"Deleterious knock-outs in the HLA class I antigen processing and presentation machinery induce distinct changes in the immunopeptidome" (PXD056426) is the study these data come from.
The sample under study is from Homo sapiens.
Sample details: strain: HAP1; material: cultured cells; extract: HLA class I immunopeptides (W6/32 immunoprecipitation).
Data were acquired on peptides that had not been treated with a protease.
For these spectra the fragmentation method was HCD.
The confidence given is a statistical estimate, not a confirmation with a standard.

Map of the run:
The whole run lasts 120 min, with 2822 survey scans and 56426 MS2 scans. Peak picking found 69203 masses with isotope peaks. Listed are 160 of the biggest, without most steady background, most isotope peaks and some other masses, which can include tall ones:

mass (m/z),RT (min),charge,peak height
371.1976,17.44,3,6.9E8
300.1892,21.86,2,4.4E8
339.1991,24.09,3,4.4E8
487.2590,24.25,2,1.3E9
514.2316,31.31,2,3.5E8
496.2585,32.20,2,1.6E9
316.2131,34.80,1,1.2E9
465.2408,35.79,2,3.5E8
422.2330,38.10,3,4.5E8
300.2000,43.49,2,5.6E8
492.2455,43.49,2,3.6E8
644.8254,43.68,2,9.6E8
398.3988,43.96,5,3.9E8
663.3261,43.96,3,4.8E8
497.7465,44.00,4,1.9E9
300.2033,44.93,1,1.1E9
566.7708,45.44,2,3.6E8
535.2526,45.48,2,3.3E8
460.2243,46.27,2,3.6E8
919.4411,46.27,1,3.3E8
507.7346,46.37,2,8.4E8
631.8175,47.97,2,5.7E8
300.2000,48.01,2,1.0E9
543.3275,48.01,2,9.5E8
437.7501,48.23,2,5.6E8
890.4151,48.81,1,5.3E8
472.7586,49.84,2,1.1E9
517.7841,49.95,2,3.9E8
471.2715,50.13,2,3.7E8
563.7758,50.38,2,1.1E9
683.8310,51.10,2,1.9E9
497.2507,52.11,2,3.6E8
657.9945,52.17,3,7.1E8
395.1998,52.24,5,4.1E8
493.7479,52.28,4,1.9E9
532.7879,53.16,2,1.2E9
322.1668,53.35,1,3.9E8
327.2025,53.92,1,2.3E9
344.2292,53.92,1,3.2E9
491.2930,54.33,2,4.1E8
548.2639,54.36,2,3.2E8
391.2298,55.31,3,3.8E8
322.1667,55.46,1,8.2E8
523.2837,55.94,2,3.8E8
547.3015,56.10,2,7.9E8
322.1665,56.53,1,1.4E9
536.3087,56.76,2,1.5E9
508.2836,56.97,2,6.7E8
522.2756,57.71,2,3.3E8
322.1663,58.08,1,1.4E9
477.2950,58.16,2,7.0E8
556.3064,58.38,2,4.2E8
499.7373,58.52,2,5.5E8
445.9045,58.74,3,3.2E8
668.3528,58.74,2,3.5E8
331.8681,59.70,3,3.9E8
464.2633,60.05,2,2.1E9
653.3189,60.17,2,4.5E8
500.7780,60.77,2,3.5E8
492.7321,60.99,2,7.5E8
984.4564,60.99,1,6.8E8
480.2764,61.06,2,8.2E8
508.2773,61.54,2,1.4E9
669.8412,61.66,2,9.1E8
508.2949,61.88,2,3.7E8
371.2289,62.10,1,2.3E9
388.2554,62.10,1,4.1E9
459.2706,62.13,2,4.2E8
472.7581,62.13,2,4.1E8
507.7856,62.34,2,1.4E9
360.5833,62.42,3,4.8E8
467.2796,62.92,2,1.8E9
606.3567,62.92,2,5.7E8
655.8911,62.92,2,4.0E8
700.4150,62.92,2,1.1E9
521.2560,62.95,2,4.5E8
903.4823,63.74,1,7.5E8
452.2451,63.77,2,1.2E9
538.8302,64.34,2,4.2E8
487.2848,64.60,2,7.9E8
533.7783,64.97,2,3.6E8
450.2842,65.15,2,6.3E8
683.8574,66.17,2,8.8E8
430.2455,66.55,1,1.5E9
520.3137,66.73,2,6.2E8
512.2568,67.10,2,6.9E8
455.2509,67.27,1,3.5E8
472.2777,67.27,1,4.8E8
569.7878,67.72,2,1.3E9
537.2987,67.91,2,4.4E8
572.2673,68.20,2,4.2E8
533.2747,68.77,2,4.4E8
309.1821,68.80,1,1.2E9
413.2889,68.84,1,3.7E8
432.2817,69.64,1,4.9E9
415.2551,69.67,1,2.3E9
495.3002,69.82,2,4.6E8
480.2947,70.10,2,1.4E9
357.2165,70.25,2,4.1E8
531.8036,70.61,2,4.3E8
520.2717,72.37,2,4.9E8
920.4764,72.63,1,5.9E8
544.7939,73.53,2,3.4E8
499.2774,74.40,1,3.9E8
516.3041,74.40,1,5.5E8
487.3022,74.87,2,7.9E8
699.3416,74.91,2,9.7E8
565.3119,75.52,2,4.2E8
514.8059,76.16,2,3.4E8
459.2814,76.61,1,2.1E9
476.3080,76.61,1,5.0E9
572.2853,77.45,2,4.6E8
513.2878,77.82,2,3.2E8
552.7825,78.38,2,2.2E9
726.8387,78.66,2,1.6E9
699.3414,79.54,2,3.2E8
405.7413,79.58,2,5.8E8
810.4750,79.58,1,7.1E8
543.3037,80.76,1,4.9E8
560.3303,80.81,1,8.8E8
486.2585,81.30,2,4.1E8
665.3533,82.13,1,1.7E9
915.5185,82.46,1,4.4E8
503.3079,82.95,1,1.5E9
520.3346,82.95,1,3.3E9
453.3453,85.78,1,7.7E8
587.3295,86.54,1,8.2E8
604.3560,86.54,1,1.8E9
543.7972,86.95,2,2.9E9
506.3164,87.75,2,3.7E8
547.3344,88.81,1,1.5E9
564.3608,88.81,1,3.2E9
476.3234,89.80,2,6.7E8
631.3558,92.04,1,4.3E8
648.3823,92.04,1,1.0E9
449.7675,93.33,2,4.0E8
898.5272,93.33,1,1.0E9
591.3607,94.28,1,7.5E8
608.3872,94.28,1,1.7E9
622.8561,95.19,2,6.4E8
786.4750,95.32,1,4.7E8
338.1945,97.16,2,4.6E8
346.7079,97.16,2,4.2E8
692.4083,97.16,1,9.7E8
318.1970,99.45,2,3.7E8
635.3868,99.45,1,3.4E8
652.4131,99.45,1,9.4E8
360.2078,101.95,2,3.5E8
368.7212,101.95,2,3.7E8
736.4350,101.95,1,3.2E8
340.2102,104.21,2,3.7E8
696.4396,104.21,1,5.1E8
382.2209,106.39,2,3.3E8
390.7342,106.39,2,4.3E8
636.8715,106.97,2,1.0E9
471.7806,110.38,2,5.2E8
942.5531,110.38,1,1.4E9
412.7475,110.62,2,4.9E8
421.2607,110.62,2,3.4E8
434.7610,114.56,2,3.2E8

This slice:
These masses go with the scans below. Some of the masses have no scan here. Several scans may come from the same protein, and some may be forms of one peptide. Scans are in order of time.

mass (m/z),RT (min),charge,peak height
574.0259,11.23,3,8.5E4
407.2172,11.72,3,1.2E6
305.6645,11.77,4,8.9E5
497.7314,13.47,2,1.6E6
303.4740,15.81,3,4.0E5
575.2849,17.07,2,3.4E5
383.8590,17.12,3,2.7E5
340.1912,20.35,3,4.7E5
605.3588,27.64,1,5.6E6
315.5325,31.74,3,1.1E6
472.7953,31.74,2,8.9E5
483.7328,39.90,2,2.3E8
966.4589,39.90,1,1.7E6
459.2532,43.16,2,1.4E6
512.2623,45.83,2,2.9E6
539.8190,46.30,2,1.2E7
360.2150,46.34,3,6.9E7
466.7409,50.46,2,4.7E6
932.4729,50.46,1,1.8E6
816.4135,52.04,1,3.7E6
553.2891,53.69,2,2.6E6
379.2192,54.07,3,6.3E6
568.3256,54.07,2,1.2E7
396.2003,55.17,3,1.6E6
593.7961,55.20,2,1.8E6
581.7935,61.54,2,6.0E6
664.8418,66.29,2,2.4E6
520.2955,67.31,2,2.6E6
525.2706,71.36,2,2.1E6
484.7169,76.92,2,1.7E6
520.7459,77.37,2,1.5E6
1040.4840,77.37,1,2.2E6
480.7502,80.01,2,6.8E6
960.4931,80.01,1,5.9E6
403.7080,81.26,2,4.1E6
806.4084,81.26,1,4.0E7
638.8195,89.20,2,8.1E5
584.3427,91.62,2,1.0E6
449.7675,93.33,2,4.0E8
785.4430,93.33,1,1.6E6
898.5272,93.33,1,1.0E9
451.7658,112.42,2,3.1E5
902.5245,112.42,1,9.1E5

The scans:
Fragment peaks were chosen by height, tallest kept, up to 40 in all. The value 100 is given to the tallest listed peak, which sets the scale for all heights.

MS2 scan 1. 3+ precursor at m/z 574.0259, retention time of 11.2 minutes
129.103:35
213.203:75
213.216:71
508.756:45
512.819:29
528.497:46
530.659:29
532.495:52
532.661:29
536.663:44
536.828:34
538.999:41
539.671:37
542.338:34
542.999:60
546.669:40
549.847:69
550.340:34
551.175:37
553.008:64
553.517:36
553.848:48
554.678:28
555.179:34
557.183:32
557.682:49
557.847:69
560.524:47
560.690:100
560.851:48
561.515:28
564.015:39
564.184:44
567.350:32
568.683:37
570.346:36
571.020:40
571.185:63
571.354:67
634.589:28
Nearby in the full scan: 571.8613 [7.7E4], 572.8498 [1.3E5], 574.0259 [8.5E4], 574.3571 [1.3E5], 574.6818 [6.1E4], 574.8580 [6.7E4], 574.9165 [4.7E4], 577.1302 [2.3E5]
Fragment matches: nothing assigned
Rank 1: unassigned

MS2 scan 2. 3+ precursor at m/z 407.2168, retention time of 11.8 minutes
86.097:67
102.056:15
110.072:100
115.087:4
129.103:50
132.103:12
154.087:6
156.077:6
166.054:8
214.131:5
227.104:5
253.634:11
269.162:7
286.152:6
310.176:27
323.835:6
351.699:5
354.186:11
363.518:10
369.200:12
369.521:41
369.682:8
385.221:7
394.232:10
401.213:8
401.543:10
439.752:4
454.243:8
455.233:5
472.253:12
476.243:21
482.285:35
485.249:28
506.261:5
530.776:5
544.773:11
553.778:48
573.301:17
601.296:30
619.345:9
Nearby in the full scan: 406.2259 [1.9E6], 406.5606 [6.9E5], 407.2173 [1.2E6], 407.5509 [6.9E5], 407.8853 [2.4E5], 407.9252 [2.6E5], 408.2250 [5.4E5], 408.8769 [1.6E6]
Fragment matches:
- 132.10: y(1)
- 269.16: y(2)
- 482.29: y(4)
- 619.35: y(5)
- 310.18: y(5)(2+)
- 286.15: b(2)
- 385.22: b(3)
- 472.25: b(4)
- 601.30: b(5)
- 369.68: b(6)(2+)
- 476.24: b(8)(2+)
- 544.77: b(9)(2+)
- 454.24: b(4)-H2O
- 573.30: a(5)
- 401.21: prec-H2O(3+)
- 401.54: prec-NH3(3+)
- 214.13: int GR
- 86.10: imm(L/I)
- 102.06: imm(E)
- 110.07: imm(H)
Rank 1: REVSEHGRHL (0.99)

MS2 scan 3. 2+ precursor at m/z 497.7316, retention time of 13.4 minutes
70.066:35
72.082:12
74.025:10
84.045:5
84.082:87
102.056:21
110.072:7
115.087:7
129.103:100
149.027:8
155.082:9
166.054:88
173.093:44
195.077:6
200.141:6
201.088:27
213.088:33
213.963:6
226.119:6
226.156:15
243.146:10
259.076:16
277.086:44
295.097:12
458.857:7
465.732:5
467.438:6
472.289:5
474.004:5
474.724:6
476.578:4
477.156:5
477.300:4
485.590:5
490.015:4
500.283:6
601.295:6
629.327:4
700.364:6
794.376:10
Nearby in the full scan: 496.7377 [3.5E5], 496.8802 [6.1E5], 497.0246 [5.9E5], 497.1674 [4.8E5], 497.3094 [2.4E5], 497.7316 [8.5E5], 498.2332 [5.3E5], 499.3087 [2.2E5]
Fragment matches:
- 166.05: y(1)
- 295.10: y(2)
- 794.38: y(7)
- 201.09: b(2)
- 601.30: b(6)
- 700.36: b(7)
- 277.09: y(2)-H2O
- 173.09: a(2)
- 465.73: prec-CH4SO(2+)
- 72.08: imm(V)
- 84.05: imm(E-H2O)
- 84.08: imm(K-NH3)
- 102.06: imm(E)
Rank 1: AENKSAVEM[Oxidation] (0.99)

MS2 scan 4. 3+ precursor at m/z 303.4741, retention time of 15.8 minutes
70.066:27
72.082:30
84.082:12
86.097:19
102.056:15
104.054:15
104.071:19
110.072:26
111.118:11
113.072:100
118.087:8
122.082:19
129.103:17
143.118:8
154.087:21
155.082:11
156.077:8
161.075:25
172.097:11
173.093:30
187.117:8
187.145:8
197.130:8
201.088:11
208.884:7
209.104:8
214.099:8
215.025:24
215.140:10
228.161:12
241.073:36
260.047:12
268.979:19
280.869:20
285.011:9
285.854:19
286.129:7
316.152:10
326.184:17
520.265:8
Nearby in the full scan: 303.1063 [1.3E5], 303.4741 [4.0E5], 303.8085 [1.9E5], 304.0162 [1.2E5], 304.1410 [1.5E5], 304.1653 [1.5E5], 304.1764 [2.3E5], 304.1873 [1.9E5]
Fragment matches:
- 118.09: y(1)
- 173.09: b(2)
- 155.08: b(2)-H2O
- 72.08: imm(V)
- 102.06: imm(E)
- 104.05: imm(M)
Rank 1: TASEEAMAV (0.50); alternatively GMAEGHHAV (0.10); alternatively another sequence or form (0.40)
The fragments do not clearly separate these candidates.

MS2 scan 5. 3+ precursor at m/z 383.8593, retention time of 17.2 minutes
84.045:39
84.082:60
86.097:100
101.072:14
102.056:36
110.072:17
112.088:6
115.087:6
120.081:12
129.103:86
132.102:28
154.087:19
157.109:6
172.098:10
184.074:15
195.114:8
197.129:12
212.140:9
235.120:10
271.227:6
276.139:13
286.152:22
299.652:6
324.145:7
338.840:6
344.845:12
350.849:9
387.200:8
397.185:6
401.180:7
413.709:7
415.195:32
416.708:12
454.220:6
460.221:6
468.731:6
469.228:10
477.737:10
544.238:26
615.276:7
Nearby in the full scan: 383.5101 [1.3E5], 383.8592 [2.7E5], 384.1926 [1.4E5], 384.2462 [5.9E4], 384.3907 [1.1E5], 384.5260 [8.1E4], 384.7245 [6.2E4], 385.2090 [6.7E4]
Fragment matches:
- 132.10: y(1)
- 286.15: b(2)
- 415.20: b(3)
- 544.24: b(4)
- 615.28: b(5)
- 397.19: b(3)-H2O
- 387.20: a(3)
- 84.05: imm(E-H2O)
- 84.08: imm(K-NH3)
- 86.10: imm(L/I)
- 101.07: imm(Q)
- 102.06: imm(E)
- 112.09: imm(R-NH3)
Rank 1: REEEAM[Oxidation]KQI (0.99)

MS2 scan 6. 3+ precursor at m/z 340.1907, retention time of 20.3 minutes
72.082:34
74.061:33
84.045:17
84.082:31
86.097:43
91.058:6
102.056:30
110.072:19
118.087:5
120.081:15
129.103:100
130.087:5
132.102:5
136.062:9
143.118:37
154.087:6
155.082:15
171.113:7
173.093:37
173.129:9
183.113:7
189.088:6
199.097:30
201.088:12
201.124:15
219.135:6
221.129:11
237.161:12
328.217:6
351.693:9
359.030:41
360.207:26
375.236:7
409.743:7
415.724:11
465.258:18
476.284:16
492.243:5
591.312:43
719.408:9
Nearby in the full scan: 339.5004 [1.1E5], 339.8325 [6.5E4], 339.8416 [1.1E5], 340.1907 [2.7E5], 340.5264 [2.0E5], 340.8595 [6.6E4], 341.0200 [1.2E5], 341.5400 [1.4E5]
Fragment matches:
- 118.09: y(1)
- 375.24: y(3)
- 476.28: y(4)
- 591.31: y(5)
- 719.41: y(6)
- 360.21: y(6)(2+)
- 409.74: y(7)(2+)
- 201.09: b(2)
- 351.69: y(6)-NH3(2+)
- 465.26: y(8)-H2O(2+)
- 173.09: a(2)
- 72.08: imm(V)
- 74.06: imm(T)
- 84.05: imm(E-H2O)
- 84.08: imm(K-NH3)
- 102.06: imm(E)
Rank 1: AEVKDTTRV (0.99)

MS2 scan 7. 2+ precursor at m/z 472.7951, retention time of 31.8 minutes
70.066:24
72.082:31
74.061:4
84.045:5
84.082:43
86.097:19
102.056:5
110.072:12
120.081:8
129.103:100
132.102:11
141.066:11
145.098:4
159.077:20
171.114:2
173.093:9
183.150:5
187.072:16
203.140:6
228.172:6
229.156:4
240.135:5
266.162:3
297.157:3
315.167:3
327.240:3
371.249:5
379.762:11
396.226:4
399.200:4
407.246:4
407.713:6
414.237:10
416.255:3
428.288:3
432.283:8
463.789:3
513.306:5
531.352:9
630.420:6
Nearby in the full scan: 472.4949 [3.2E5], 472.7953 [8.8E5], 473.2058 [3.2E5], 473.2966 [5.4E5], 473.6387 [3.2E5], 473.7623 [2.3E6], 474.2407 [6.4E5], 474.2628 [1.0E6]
Fragment matches:
- 132.10: y(1)
- 203.14: y(2)
- 432.28: y(4)
- 531.35: y(5)
- 630.42: y(6)
- 379.76: y(7)(2+)
- 187.07: b(2)
- 315.17: b(3)
- 414.24: b(4)
- 513.31: b(5)
- 407.25: b(8)(2+)
- 371.25: y(7)-NH3(2+)
- 297.16: b(3)-H2O
- 396.23: b(4)-H2O
- 159.08: a(2)
- 463.79: prec-H2O(2+)
- 327.24: int KVV
- 428.29: int VVKT
- 72.08: imm(V)
- 74.06: imm(T)
- 84.05: imm(E-H2O)
- 84.08: imm(K-NH3)
- 86.10: imm(L/I)
- 102.06: imm(E)
Rank 1: GEKVVKTAL (0.99)

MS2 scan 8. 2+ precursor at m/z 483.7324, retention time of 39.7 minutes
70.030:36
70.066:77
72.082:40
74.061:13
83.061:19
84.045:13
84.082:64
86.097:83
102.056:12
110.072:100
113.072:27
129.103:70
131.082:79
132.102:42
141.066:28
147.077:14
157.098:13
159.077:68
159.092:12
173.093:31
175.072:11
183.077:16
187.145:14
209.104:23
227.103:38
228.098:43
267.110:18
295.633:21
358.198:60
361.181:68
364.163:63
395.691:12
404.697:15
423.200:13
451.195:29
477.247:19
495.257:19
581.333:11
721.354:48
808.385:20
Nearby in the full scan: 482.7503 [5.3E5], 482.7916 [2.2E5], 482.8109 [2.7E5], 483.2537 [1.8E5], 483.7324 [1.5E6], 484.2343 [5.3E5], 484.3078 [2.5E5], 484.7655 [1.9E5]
Fragment matches:
- 132.10: y(1)
- 358.20: y(3)
- 495.26: y(4)
- 721.35: y(6)
- 361.18: y(6)(2+)
- 808.39: y(7)
- 404.70: y(7)(2+)
- 159.08: b(2)
- 477.25: y(4)-H2O
- 395.69: y(7)-H2O(2+)
- 141.07: b(2)-H2O
- 228.10: b(3)-H2O
- 131.08: a(2)
- 147.08: int SS-CO
- 175.07: int SS
- 227.10: int PE
- 267.11: int EH
- 364.16: int PEH
- 451.20: int SPEH
- 70.07: imm(P)
- 84.05: imm(E-H2O)
- 86.10: imm(L/I)
- 102.06: imm(E)
- 110.07: imm(H)
Rank 1: ASSPEHPEL (0.99)

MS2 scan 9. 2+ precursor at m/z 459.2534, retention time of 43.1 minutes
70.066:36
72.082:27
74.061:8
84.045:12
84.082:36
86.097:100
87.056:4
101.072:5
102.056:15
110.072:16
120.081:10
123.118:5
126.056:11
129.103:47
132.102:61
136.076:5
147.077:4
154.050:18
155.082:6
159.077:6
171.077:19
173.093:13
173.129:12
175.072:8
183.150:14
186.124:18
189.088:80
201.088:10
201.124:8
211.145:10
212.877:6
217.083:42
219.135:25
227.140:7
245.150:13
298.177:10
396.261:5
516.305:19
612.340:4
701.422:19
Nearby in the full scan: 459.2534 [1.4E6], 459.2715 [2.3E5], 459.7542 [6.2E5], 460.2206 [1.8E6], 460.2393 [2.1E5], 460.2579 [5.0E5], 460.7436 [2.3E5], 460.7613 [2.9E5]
Fragment matches:
- 132.10: y(1)
- 219.14: y(2)
- 516.31: y(5)
- 701.42: y(7)
- 217.08: b(2)
- 612.34: b(6)
- 201.12: y(2)-H2O
- 189.09: a(2)
- 147.08: int SS-CO
- 175.07: int SS
- 183.15: int PI-CO
- 186.12: int GK
- 211.15: int PI
- 298.18: int PIS
- 396.26: int GKPI
- 70.07: imm(P)
- 84.05: imm(E-H2O)
- 84.08: imm(K-NH3)
- 86.10: imm(L/I)
- 102.06: imm(E)
Rank 1: SEGKPISSL (0.99)

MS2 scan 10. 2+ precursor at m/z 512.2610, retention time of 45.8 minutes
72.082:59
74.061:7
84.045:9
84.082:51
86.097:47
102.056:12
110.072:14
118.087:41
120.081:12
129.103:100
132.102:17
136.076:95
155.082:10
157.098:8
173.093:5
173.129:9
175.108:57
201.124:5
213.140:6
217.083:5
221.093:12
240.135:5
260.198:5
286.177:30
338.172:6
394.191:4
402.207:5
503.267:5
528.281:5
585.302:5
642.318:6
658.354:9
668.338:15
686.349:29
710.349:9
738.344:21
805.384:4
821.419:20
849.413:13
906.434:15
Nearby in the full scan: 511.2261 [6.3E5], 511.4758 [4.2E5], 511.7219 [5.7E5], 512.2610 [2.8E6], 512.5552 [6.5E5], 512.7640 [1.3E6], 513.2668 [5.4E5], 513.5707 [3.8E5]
Fragment matches:
- 118.09: y(1)
- 175.11: y(2)
- 338.17: y(3)
- 528.28: b(4)
- 585.30: b(5)
- 686.35: b(6)
- 849.41: b(7)
- 906.43: b(8)
- 157.10: y(2)-H2O
- 668.34: b(6)-H2O
- 658.35: a(6)
- 821.42: a(7)
- 221.09: int YG
- 72.08: imm(V)
- 74.06: imm(T)
- 84.05: imm(E-H2O)
- 86.10: imm(L/I)
- 102.06: imm(E)
- 136.08: imm(Y)
Rank 1: RIEEGTYGV (0.99)

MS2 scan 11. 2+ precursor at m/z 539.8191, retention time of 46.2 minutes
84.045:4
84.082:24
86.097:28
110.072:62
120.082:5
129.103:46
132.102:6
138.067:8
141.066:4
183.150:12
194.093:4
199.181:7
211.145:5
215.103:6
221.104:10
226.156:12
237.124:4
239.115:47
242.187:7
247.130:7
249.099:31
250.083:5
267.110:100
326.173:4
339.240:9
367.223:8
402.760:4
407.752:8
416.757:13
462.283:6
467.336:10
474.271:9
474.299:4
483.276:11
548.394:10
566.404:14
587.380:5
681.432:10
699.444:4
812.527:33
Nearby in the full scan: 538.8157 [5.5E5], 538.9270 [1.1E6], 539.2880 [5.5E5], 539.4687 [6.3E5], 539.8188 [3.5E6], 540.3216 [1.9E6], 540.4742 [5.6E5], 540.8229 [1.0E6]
Fragment matches:
- 132.10: y(1)
- 247.13: y(2)
- 474.30: y(4)
- 587.38: y(5)
- 812.53: y(7)
- 267.11: b(2)
- 367.22: b(6)(2+)
- 416.76: b(7)(2+)
- 474.27: b(8)(2+)
- 462.28: y(8)-H2O(2+)
- 249.10: b(2)-H2O
- 407.75: b(7)-H2O(2+)
- 239.12: a(2)
- 215.10: int VD
- 226.16: int PK
- 242.19: int KL
- 339.24: int PKL
- 467.34: int PKLK
- 566.40: int PKLKV
- 681.43: int PKLKVD
- 84.05: imm(E-H2O)
- 84.08: imm(K-NH3)
- 86.10: imm(L/I)
- 110.07: imm(H)
Rank 1: HEPKLKVDL (0.99)

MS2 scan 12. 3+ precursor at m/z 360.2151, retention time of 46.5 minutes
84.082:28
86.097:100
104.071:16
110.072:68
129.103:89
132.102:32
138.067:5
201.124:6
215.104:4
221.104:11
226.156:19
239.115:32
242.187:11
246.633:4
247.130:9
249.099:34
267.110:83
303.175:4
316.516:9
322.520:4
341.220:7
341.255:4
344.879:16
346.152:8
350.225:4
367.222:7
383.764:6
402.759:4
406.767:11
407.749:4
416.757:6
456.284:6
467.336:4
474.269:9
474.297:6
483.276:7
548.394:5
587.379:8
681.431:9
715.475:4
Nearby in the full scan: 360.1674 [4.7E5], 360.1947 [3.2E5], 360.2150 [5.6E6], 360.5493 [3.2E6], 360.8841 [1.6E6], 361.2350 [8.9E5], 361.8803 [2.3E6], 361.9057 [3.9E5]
Same neutral mass as scan 11, in a different charge state and at about the same time. Recurring here: scan 11's b(2), b(6)(2+), b(7)(2+), b(8)(2+), y(1), y(2), y(4) and y(5).
Fragment matches:
- 132.10: y(1)
- 247.13: y(2)
- 474.30: y(4)
- 587.38: y(5)
- 715.48: y(6)
- 406.77: y(7)(2+)
- 267.11: b(2)
- 246.63: b(4)(2+)
- 303.18: b(5)(2+)
- 367.22: b(6)(2+)
- 416.76: b(7)(2+)
- 474.27: b(8)(2+)
- 456.28: y(4)-H2O
- 249.10: b(2)-H2O
- 346.15: b(3)-H2O
- 407.75: b(7)-H2O(2+)
- 239.12: a(2)
- 215.10: int VD
- 226.16: int PK
- 242.19: int KL
- 341.26: int LKV
- 467.34: int PKLK
- 681.43: int PKLKVD
- 84.08: imm(K-NH3)
- 86.10: imm(L/I)
- 110.07: imm(H)
Rank 1: HEPKLKVDL (0.99)

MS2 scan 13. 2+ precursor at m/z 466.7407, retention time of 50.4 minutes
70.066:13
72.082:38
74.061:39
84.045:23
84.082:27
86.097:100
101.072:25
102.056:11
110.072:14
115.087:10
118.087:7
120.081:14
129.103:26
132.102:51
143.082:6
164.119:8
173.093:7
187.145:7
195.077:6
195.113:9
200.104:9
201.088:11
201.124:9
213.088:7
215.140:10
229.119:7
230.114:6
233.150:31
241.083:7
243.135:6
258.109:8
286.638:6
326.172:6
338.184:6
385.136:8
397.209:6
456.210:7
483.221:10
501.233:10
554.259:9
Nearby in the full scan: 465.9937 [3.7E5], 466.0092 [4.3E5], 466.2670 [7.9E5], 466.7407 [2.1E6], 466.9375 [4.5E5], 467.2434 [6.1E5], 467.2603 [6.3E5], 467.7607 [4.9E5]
Fragment matches:
- 132.10: y(1)
- 233.15: y(2)
- 258.11: b(2)
- 501.23: b(5)
- 215.14: y(2)-H2O
- 241.08: b(2)-NH3
- 385.14: b(4)-NH3
- 483.22: b(5)-H2O
- 554.26: b(6)-H2O
- 101.07: a(1)
- 230.11: a(2)
- 200.10: int AQ
- 72.08: imm(V)
- 74.06: imm(T)
- 84.05: imm(E-H2O)
- 86.10: imm(L/I)
- 102.06: imm(E)
Rank 1: QESGVAQTL (0.95)

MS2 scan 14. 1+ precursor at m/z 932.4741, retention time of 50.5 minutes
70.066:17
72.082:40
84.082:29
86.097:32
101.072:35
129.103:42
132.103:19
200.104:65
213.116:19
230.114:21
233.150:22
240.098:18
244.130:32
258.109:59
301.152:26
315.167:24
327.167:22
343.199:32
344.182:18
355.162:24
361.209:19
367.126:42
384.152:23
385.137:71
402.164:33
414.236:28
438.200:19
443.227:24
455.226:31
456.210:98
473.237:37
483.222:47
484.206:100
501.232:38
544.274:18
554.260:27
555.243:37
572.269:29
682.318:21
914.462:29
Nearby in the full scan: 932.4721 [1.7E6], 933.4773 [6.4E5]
The same neutral mass as scan 13, in a different charge state and at about the same time. Recurring here: scan 13's b(2), b(5), y(1) and y(2).
Fragment matches:
- 132.10: y(1)
- 233.15: y(2)
- 361.21: y(3)
- 258.11: b(2)
- 402.16: b(4)
- 501.23: b(5)
- 572.27: b(6)
- 343.20: y(3)-H2O
- 414.24: y(4)-H2O
- 384.15: b(4)-H2O
- 385.14: b(4)-NH3
- 483.22: b(5)-H2O
- 484.21: b(5)-NH3
- 554.26: b(6)-H2O
- 555.24: b(6)-NH3
- 682.32: b(7)-H2O
- 101.07: a(1)
- 230.11: a(2)
- 473.24: a(5)
- 544.27: a(6)
- 914.46: prec-H2O
- 200.10: int AQ
- 244.13: int SGV
- 301.15: int AQT
- 315.17: int SGVA
- 72.08: imm(V)
- 86.10: imm(L/I)
Rank 1: QESGVAQTL (0.99)

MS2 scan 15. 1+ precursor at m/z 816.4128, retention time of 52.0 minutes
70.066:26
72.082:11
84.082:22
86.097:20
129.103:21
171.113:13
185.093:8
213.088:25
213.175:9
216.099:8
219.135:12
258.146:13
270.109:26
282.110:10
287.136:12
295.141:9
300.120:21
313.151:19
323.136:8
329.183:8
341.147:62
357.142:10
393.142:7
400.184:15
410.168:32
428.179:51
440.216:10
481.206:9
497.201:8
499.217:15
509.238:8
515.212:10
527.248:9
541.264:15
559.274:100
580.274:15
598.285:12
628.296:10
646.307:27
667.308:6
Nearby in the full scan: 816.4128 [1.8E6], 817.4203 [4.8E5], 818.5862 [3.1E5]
Fragment matches:
- 219.14: y(2)
- 559.27: y(6)
- 646.31: y(7)
- 171.11: b(2)
- 258.15: b(3)
- 527.25: b(6)
- 598.29: b(7)
- 329.18: y(4)-H2O
- 541.26: y(6)-H2O
- 628.30: y(7)-H2O
- 509.24: b(6)-H2O
- 580.27: b(7)-H2O
- 667.31: b(8)-H2O
- 185.09: int SP
- 213.09: int PD
- 216.10: int GAS
- 270.11: int PDG
- 282.11: int SPD-H2O
- 300.12: int SPD
- 341.15: int PDGA
- 357.14: int SPDG
- 428.18: int PDGAS
- 70.07: imm(P)
- 72.08: imm(V)
- 86.10: imm(L/I)
Rank 1: VASPDGASL (0.99)

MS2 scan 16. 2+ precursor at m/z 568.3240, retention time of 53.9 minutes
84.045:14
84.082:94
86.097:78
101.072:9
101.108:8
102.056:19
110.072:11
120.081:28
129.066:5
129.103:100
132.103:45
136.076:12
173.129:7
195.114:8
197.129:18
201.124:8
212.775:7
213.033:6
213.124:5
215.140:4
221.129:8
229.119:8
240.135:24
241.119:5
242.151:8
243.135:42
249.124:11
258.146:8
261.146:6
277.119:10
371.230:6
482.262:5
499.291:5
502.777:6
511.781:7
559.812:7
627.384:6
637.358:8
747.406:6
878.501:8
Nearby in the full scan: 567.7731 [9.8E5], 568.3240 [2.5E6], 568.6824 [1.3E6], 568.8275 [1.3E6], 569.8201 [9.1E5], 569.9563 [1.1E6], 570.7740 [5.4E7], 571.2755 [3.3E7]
Fragment matches:
- 132.10: y(1)
- 261.15: y(2)
- 637.36: y(5)
- 878.50: y(7)
- 258.15: b(2)
- 371.23: b(3)
- 499.29: b(4)
- 627.38: b(5)
- 502.78: b(8)(2+)
- 243.14: y(2)-H2O
- 747.41: y(6)-H2O
- 240.14: b(2)-H2O
- 241.12: b(2)-NH3
- 482.26: b(4)-NH3
- 101.11: a(1)
- 559.81: prec-NH3(2+)
- 221.13: int TF-CO
- 242.15: int LQ
- 249.12: int TF
- 277.12: int FE
- 84.05: imm(E-H2O)
- 84.08: imm(K-NH3)
- 86.10: imm(L/I)
- 101.07: imm(Q)
- 102.06: imm(E)
- 120.08: imm(F)
Rank 1: KELQKTFEI (0.99)

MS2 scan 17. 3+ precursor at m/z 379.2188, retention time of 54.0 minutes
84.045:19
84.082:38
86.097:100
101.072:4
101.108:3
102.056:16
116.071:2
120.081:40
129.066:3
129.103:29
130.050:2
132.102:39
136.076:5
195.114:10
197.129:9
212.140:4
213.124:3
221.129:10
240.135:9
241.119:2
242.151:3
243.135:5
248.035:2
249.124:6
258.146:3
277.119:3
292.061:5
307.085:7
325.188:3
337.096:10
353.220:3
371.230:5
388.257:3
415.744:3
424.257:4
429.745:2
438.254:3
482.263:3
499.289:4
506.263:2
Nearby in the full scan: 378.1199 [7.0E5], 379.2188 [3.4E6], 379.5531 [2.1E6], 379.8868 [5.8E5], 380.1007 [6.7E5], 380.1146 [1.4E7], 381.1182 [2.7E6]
The same neutral mass as scan 16, in a different charge state and at about the same time. The peaks in common include scan 16's b(2), b(3), b(4) and y(1).
Fragment matches:
- 132.10: y(1)
- 258.15: b(2)
- 371.23: b(3)
- 499.29: b(4)
- 438.25: b(7)(2+)
- 243.14: y(2)-H2O
- 240.14: b(2)-H2O
- 241.12: b(2)-NH3
- 353.22: b(3)-H2O
- 482.26: b(4)-NH3
- 429.75: b(7)-NH3(2+)
- 101.11: a(1)
- 221.13: int TF-CO
- 242.15: int LQ
- 249.12: int TF
- 277.12: int FE
- 506.26: int KTFE
- 84.05: imm(E-H2O)
- 84.08: imm(K-NH3)
- 86.10: imm(L/I)
- 101.07: imm(Q)
- 102.06: imm(E)
- 120.08: imm(F)
Rank 1: KELQKTFEI (0.99)

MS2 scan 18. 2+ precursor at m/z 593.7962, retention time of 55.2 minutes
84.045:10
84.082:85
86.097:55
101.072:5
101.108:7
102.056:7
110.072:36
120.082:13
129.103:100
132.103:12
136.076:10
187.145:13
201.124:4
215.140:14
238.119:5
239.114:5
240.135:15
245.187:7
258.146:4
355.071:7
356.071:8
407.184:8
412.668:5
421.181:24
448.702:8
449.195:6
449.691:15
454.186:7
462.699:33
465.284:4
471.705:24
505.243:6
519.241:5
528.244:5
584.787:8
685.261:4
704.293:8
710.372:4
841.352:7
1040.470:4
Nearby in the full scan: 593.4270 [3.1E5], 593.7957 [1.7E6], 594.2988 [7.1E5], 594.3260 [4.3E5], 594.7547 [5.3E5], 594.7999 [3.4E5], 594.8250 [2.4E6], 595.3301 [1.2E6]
Fragment matches:
- 132.10: y(1)
- 245.19: y(2)
- 258.15: b(2)
- 704.29: b(6)
- 841.35: b(7)
- 421.18: b(7)(2+)
- 471.71: b(8)(2+)
- 528.24: b(9)(2+)
- 465.28: y(4)-H2O
- 1040.47: y(9)-H2O
- 240.14: b(2)-H2O
- 412.67: b(7)-NH3(2+)
- 462.70: b(8)-H2O(2+)
- 519.24: b(9)-H2O(2+)
- 101.11: a(1)
- 584.79: prec-H2O(2+)
- 187.15: int TL-CO
- 215.14: int TL
- 239.11: int HT
- 84.05: imm(E-H2O)
- 84.08: imm(K-NH3)
- 86.10: imm(L/I)
- 102.06: imm(E)
- 110.07: imm(H)
Rank 1: KEADEMHTLL (0.99)

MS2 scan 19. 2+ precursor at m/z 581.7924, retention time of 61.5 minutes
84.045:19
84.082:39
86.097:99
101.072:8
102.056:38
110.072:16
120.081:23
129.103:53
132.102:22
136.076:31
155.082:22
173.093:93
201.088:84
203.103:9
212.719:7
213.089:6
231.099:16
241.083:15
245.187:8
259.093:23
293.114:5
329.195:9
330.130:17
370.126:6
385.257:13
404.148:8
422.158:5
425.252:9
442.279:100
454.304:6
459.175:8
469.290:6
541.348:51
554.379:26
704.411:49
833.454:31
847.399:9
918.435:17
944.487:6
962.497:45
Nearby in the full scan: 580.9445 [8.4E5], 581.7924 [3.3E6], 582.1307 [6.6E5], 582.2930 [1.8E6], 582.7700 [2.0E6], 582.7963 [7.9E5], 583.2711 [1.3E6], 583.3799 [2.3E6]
Fragment matches:
- 132.10: y(1)
- 385.26: y(3)
- 442.28: y(4)
- 541.35: y(5)
- 704.41: y(6)
- 833.45: y(7)
- 962.50: y(8)
- 201.09: b(2)
- 330.13: b(3)
- 459.18: b(4)
- 425.25: y(4)-NH3
- 944.49: y(8)-H2O
- 173.09: a(2)
- 155.08: int GP
- 231.10: int EE-CO
- 241.08: int EE-H2O
- 259.09: int EE
- 293.11: int EY
- 404.15: int EEY-H2O
- 422.16: int EEY
- 84.05: imm(E-H2O)
- 86.10: imm(L/I)
- 102.06: imm(E)
- 136.08: imm(Y)
Rank 1: AEEEYVGPRL (0.99)

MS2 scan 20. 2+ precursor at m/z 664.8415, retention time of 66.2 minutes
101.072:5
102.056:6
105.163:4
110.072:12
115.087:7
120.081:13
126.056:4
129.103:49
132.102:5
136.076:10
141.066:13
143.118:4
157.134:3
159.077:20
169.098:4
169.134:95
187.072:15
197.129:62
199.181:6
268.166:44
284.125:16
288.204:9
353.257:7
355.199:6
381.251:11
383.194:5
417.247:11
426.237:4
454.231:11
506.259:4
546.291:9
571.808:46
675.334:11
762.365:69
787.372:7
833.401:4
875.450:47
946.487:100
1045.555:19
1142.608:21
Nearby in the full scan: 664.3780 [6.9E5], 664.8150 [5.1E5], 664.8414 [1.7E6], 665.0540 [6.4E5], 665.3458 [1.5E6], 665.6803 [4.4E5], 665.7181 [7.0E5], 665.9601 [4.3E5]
Fragment matches:
- 132.10: y(1)
- 288.20: y(2)
- 417.25: y(3)
- 546.29: y(4)
- 675.33: y(5)
- 762.37: y(6)
- 875.45: y(7)
- 946.49: y(8)
- 1045.56: y(9)
- 1142.61: y(10)
- 571.81: y(10)(2+)
- 187.07: b(2)
- 284.13: b(3)
- 383.19: b(4)
- 454.23: b(5)
- 159.08: a(2)
- 355.20: a(4)
- 426.24: a(5)
- 169.13: int PV-CO
- 197.13: int PV
- 268.17: int PVA
- 381.25: int PVAL
- 102.06: imm(E)
Rank 1: GEPVALSEEERL (0.99)

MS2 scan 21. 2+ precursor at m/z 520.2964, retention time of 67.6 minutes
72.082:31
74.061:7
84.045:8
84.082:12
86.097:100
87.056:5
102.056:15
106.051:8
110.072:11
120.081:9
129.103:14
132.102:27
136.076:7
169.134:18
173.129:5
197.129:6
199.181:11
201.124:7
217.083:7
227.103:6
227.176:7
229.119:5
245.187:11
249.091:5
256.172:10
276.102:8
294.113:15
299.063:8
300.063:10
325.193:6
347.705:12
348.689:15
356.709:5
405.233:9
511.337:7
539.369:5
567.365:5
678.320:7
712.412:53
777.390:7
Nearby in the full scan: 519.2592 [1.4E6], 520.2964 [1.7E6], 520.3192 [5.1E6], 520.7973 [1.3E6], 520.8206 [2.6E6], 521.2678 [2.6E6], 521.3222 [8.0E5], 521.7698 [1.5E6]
Fragment matches:
- 132.10: y(1)
- 245.19: y(2)
- 201.12: b(2)
- 227.18: y(2)-H2O
- 678.32: b(6)-H2O
- 777.39: b(7)-H2O
- 173.13: a(2)
- 72.08: imm(V)
- 74.06: imm(T)
- 84.05: imm(E-H2O)
- 86.10: imm(L/I)
- 102.06: imm(E)
- 110.07: imm(H)
Rank 1: SLHEQTVLL (0.85); alternatively another sequence or form (0.15)

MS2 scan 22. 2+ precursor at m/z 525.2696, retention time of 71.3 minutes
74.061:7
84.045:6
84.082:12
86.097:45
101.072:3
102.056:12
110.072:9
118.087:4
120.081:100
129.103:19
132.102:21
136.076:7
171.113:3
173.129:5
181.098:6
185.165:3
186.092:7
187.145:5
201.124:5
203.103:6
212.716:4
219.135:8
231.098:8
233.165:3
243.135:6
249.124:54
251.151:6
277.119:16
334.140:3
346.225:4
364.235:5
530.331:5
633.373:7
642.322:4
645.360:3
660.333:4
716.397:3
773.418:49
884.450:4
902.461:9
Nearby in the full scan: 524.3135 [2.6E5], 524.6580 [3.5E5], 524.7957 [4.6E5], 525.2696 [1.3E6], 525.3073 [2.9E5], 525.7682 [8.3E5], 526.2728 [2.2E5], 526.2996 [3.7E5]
Fragment matches:
- 132.10: y(1)
- 530.33: y(4)
- 645.36: y(5)
- 716.40: y(6)
- 773.42: y(7)
- 902.46: y(8)
- 277.12: b(2)
- 334.14: b(3)
- 243.14: y(2)-H2O
- 884.45: y(8)-H2O
- 249.12: a(2)
- 84.05: imm(E-H2O)
- 86.10: imm(L/I)
- 102.06: imm(E)
- 120.08: imm(F)
Rank 1: FEGADRIEL (0.99)

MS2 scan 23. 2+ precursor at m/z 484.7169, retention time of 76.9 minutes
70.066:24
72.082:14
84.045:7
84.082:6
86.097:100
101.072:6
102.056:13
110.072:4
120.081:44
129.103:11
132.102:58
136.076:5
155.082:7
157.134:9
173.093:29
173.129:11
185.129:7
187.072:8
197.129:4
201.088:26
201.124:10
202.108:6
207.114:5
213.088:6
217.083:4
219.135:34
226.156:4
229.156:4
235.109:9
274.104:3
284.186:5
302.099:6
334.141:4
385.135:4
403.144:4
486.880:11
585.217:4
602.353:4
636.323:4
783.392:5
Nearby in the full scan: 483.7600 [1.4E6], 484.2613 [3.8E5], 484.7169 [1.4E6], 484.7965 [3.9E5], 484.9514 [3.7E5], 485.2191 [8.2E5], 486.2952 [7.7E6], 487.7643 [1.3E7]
Fragment matches:
- 132.10: y(1)
- 219.14: y(2)
- 201.09: b(2)
- 201.12: y(2)-H2O
- 585.22: b(6)-H2O
- 173.09: a(2)
- 187.07: int GE
- 207.11: int FS-CO
- 217.08: int TD
- 235.11: int FS
- 274.10: int TDG
- 302.10: int DGE
- 334.14: int GEF
- 403.14: int ETDG
- 84.05: imm(E-H2O)
- 86.10: imm(L/I)
- 102.06: imm(E)
- 120.08: imm(F)
Rank 1: AETDGEFSL (0.75); alternatively another sequence or form (0.25)

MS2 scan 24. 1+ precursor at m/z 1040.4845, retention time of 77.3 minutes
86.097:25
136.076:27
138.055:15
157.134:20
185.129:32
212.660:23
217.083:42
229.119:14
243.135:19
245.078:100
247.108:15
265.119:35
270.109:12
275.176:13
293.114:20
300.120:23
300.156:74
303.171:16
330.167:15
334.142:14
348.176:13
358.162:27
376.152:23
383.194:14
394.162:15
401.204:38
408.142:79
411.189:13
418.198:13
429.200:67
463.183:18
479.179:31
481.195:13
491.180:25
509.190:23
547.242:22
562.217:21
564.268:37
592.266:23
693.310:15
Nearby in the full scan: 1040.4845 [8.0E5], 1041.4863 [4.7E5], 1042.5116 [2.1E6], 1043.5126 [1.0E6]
Fragment matches:
- 348.18: y(3)
- 185.13: b(2)
- 300.16: b(3)
- 429.20: b(4)
- 592.27: b(5)
- 693.31: b(6)
- 243.14: y(2)-H2O
- 330.17: y(3)-H2O
- 411.19: b(4)-H2O
- 157.13: a(2)
- 401.20: a(4)
- 564.27: a(5)
- 358.16: int LDE
- 376.15: int EYT-H2O
- 394.16: int EYT
- 408.14: int DEY
- 481.20: int EYTS
- 509.19: int DEYT
- 86.10: imm(L/I)
- 136.08: imm(Y)
Rank 1: ALDEYTSEL (0.99)

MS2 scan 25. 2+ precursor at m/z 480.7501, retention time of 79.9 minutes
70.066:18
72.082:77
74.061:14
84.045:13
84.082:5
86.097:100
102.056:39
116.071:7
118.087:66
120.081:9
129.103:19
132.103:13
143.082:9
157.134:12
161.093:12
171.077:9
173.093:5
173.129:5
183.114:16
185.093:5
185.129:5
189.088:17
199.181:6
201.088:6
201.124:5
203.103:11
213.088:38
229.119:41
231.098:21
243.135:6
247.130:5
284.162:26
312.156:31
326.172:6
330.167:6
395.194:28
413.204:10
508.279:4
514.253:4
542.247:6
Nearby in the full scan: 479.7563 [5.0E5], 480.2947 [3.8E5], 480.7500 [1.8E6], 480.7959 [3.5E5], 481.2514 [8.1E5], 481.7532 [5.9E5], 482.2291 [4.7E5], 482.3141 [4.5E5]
Fragment matches:
- 118.09: y(1)
- 247.13: y(2)
- 189.09: b(2)
- 514.25: b(5)
- 229.12: y(2)-H2O
- 330.17: y(3)-H2O
- 171.08: b(2)-H2O
- 284.16: b(3)-H2O
- 161.09: a(2)
- 173.13: int VT-CO
- 183.11: int VT-H2O
- 185.09: int PD-CO
- 201.12: int VT
- 203.10: int TE-CO
- 213.09: int PD
- 231.10: int TE
- 312.16: int PDV
- 326.17: int LPD
- 413.20: int PDVT
- 542.25: int PDVTE
- 70.07: imm(P)
- 72.08: imm(V)
- 74.06: imm(T)
- 84.05: imm(E-H2O)
- 86.10: imm(L/I)
- 102.06: imm(E)
Rank 1: STLPDVTEV (0.98)

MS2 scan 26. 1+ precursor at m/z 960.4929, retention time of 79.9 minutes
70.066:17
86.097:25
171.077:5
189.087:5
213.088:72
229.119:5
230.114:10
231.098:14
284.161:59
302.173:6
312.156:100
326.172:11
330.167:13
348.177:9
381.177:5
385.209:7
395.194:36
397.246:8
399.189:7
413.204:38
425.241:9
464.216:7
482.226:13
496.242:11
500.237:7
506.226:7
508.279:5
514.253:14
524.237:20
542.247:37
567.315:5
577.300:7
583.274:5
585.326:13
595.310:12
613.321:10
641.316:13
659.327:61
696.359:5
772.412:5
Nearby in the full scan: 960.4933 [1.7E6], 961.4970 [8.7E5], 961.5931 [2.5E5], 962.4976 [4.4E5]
Fragment matches:
- 348.18: y(3)
- 659.33: y(6)
- 772.41: y(7)
- 189.09: b(2)
- 302.17: b(3)
- 514.25: b(5)
- 613.32: b(6)
- 229.12: y(2)-H2O
- 330.17: y(3)-H2O
- 641.32: y(6)-H2O
- 496.24: b(5)-H2O
- 595.31: b(6)-H2O
- 696.36: b(7)-H2O
- 585.33: a(6)
- 312.16: int PDV
- 326.17: int LPD
- 413.20: int PDVT
- 425.24: int LPDV
- 542.25: int PDVTE
- 70.07: imm(P)
- 86.10: imm(L/I)
Rank 1: STLPDVTEV (0.99)

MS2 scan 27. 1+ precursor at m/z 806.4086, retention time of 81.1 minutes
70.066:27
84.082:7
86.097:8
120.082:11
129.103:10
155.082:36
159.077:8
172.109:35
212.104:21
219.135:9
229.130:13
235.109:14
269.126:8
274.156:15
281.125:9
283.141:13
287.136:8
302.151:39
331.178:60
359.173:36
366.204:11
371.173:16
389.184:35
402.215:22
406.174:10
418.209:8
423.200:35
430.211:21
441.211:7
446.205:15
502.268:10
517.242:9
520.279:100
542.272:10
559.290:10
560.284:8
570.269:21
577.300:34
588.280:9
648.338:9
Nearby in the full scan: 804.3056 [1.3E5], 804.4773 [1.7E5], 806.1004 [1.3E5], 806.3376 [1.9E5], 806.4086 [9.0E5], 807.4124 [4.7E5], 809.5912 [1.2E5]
Fragment matches:
- 219.14: y(2)
- 366.20: y(3)
- 520.28: y(5)
- 577.30: y(6)
- 648.34: y(7)
- 159.08: b(2)
- 287.14: b(4)
- 441.21: b(6)
- 588.28: b(7)
- 502.27: y(5)-H2O
- 559.29: y(6)-H2O
- 269.13: b(4)-H2O
- 423.20: b(6)-H2O
- 570.27: b(7)-H2O
- 560.28: a(7)
- 155.08: int GP
- 212.10: int GPG
- 235.11: int FS
- 283.14: int AGPG
- 302.15: int PGF
- 359.17: int GPGF
- 389.18: int PGFS
- 70.07: imm(P)
- 86.10: imm(L/I)
- 120.08: imm(F)
Rank 1: SAAGPGFSL (0.99)

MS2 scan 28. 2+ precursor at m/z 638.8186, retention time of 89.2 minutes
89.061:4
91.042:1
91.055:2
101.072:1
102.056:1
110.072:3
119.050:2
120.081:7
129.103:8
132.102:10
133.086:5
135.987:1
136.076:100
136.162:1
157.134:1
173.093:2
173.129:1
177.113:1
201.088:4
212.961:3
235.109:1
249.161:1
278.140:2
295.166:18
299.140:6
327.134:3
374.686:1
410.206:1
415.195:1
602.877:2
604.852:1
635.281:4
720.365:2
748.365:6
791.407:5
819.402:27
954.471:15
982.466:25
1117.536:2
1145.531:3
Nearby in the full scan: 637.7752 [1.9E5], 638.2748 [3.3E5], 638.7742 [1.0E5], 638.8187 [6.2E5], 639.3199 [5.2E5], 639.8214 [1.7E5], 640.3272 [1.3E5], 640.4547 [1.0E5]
Fragment matches:
- 132.10: y(1)
- 295.17: y(2)
- 415.20: b(3)
- 635.28: b(5)
- 748.37: b(6)
- 374.69: b(6)(2+)
- 819.40: b(7)
- 410.21: b(7)(2+)
- 982.47: b(8)
- 1145.53: b(9)
- 720.37: a(6)
- 791.41: a(7)
- 954.47: a(8)
- 1117.54: a(9)
- 235.11: int AY
- 299.14: int YY-CO
- 327.13: int YY
- 102.06: imm(E)
- 136.08: imm(Y)
Rank 1: REEGYLAYYL (0.99)

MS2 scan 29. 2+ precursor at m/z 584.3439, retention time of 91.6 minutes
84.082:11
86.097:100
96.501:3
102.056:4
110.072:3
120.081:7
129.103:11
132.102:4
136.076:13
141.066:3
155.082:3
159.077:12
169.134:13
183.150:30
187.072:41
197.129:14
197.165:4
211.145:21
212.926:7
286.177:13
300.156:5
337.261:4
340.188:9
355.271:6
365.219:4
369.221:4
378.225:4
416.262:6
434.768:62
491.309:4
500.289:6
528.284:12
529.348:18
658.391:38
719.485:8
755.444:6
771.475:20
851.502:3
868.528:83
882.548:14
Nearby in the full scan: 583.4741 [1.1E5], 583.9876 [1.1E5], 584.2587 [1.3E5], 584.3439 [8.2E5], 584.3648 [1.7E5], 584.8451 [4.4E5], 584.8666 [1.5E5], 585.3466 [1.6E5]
Fragment matches:
- 132.10: y(1)
- 416.26: y(3)
- 529.35: y(4)
- 658.39: y(5)
- 771.48: y(6)
- 868.53: y(7)
- 434.77: y(7)(2+)
- 491.31: y(8)(2+)
- 187.07: b(2)
- 300.16: b(3)
- 851.50: y(7)-NH3
- 159.08: a(2)
- 183.15: int IP-CO
- 211.15: int IP
- 340.19: int EIP
- 86.10: imm(L/I)
- 102.06: imm(E)
Rank 1: GEIPLELQRL (0.99)

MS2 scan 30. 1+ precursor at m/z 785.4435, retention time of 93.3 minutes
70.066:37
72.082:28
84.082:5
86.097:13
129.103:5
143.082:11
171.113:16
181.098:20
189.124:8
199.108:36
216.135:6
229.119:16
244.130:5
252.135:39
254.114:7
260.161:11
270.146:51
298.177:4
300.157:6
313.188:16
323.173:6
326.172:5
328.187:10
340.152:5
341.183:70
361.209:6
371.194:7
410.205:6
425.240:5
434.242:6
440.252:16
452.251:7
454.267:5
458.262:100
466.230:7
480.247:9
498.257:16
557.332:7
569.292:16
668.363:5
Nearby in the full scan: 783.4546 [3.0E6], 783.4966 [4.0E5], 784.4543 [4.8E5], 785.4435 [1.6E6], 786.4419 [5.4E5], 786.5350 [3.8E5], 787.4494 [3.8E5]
Fragment matches:
- 189.12: y(2)
- 260.16: y(3)
- 361.21: y(4)
- 458.26: y(5)
- 557.33: y(6)
- 229.12: b(2)
- 328.19: b(3)
- 425.24: b(4)
- 668.36: b(7)
- 171.11: y(2)-H2O
- 440.25: y(5)-H2O
- 143.08: int AA
- 181.10: int PT-H2O
- 199.11: int PT
- 244.13: int TAA
- 252.14: int PTA-H2O
- 270.15: int PTA
- 298.18: int VPT
- 341.18: int PTAA
- 70.07: imm(P)
- 72.08: imm(V)
- 86.10: imm(L/I)
Rank 1: LDVPTAAV (0.98)

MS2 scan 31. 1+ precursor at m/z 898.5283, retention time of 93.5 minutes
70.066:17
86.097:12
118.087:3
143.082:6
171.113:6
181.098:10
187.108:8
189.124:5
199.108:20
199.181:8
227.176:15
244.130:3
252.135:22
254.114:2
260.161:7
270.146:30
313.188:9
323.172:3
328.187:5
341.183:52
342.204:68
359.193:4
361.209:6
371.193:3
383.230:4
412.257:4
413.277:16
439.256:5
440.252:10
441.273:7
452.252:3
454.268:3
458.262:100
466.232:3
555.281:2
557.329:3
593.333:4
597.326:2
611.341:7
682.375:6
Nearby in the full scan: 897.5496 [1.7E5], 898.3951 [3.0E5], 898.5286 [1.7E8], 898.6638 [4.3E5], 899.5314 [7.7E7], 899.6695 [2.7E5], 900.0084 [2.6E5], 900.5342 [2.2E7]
Compared with scan 30, this peptide measures about 113.08 Da heavier. Shared peaks include scan 30's y(2), y(3), y(4), y(5) and y(6). Shifted by that mass: that scan's b(2) to 342.20 (b(3) here), b(3) to 441.27 (b(4) here).
Fragment matches:
- 118.09: y(1)
- 189.12: y(2)
- 260.16: y(3)
- 361.21: y(4)
- 458.26: y(5)
- 557.33: y(6)
- 227.18: b(2)
- 342.20: b(3)
- 441.27: b(4)
- 171.11: y(2)-H2O
- 440.25: y(5)-H2O
- 199.18: a(2)
- 413.28: a(4)
- 143.08: int AA
- 181.10: int PT-H2O
- 199.11: int PT
- 244.13: int TAA
- 252.14: int PTA-H2O
- 270.15: int PTA
- 328.19: int LDV
- 341.18: int PTAA
- 70.07: imm(P)
- 86.10: imm(L/I)
Rank 1: LLDVPTAAV (0.99)

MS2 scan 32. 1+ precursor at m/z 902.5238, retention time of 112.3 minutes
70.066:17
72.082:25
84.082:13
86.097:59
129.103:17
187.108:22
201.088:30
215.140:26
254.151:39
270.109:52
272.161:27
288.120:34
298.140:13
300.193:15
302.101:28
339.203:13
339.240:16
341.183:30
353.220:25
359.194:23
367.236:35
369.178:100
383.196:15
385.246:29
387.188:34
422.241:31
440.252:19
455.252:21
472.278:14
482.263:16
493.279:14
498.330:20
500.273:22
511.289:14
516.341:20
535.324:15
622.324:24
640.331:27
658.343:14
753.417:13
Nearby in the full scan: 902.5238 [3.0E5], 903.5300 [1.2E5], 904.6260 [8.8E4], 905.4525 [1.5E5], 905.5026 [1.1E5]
Fragment matches:
- 516.34: y(5)
- 201.09: b(2)
- 288.12: b(3)
- 387.19: b(4)
- 500.27: b(5)
- 658.34: b(7)
- 385.25: y(4)-H2O
- 498.33: y(5)-H2O
- 369.18: b(4)-H2O
- 482.26: b(5)-H2O
- 640.33: b(7)-H2O
- 753.42: b(8)-H2O
- 359.19: a(4)
- 472.28: a(5)
- 187.11: int SV
- 215.14: int TL
- 254.15: int LGT-H2O
- 272.16: int LGT
- 300.19: int SVL
- 72.08: imm(V)
- 86.10: imm(L/I)
Rank 1: AESVLGTLL (0.99)

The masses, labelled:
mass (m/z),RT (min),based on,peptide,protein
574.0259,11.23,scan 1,unknown,-
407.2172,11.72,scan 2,REVSEHGRHL,USP9X
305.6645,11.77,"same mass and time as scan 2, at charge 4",REVSEHGRHL,USP9X
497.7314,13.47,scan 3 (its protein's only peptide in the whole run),AENKSAVEM[Oxidation],TAFAZZIN (rests on one peptide)
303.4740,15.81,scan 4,TASEEAMAV (only a guess),-
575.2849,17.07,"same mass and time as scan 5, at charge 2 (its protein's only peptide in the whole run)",REEEAM[Oxidation]KQI,HDDC2 (rests on one peptide)
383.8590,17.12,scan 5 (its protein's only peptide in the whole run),REEEAM[Oxidation]KQI,HDDC2 (rests on one peptide)
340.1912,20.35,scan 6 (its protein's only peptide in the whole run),AEVKDTTRV,R3HDM1 (rests on one peptide)
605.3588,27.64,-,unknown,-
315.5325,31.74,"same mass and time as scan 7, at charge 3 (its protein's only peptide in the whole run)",GEKVVKTAL,HSD17B4 (rests on one peptide)
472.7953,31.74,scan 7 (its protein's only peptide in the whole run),GEKVVKTAL,HSD17B4 (rests on one peptide)
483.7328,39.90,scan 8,ASSPEHPEL,OTUD5
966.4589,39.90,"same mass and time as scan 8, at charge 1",ASSPEHPEL,OTUD5
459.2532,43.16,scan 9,SEGKPISSL,KANK1
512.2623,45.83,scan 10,RIEEGTYGV,CDK11A (or a close relative)
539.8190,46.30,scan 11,HEPKLKVDL,KIF2C
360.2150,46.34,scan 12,HEPKLKVDL,KIF2C
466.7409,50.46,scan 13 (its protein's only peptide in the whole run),QESGVAQTL,ARHGAP18 (rests on one peptide)
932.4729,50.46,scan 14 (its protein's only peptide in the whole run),QESGVAQTL,ARHGAP18 (rests on one peptide)
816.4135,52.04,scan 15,VASPDGASL,ATP10D
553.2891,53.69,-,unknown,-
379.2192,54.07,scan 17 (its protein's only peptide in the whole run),KELQKTFEI,POC5 (rests on one peptide)
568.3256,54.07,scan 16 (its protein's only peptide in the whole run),KELQKTFEI,POC5 (rests on one peptide)
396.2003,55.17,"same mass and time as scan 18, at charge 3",KEADEMHTLL,KTN1
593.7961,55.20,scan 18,KEADEMHTLL,KTN1
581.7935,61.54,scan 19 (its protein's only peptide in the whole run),AEEEYVGPRL,BYSL (rests on one peptide)
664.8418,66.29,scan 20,GEPVALSEEERL,SF3B2
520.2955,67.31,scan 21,SLHEQTVLL,AQR
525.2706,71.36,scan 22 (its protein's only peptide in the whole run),FEGADRIEL,IRF2BP1 (rests on one peptide)
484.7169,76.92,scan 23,AETDGEFSL (uncertain),"AQR, if the peptide is right"
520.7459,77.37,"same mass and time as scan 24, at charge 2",ALDEYTSEL,ISYNA1
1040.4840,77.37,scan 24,ALDEYTSEL,ISYNA1
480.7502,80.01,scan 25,STLPDVTEV,AQR
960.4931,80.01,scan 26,STLPDVTEV,AQR
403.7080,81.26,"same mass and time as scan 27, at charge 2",SAAGPGFSL,CDK11A (or a close relative)
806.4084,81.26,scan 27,SAAGPGFSL,CDK11A (or a close relative)
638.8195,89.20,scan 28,REEGYLAYYL,DUSP9
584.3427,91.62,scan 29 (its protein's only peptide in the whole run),GEIPLELQRL,UBXN2B (rests on one peptide)
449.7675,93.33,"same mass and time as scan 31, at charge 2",LLDVPTAAV,IFI30
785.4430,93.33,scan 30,LDVPTAAV,IFI30
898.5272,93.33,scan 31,LLDVPTAAV,IFI30
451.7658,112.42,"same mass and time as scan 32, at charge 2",AESVLGTLL,DUSP9
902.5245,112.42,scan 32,AESVLGTLL,DUSP9

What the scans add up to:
- Scans 10 and 27: 2 peptides of Cyclin-dependent kinase 11A (CDK11A, Q9UQ88). These scans cover residues 431-439 and 773-781 of its 783 residues. Each could also come from a close relative.
- Scans 21, 25 and 26: 2 peptides of RNA helicase aquarius (AQR, O60306). These scans cover residues 139-147 and 956-964 of its 1485 residues. Scan 23 may belong here too.
- Scans 28 and 32: 2 peptides of Dual specificity protein phosphatase 9 (DUSP9, Q99956). These scans cover residues 102-110 and 114-123 of its 384 residues.
- Scans 30 and 31: 2 peptides of Gamma-interferon-inducible lysosomal thiol reductase (IFI30, P13284). These scans cover residues 16-24 of its 250 residues.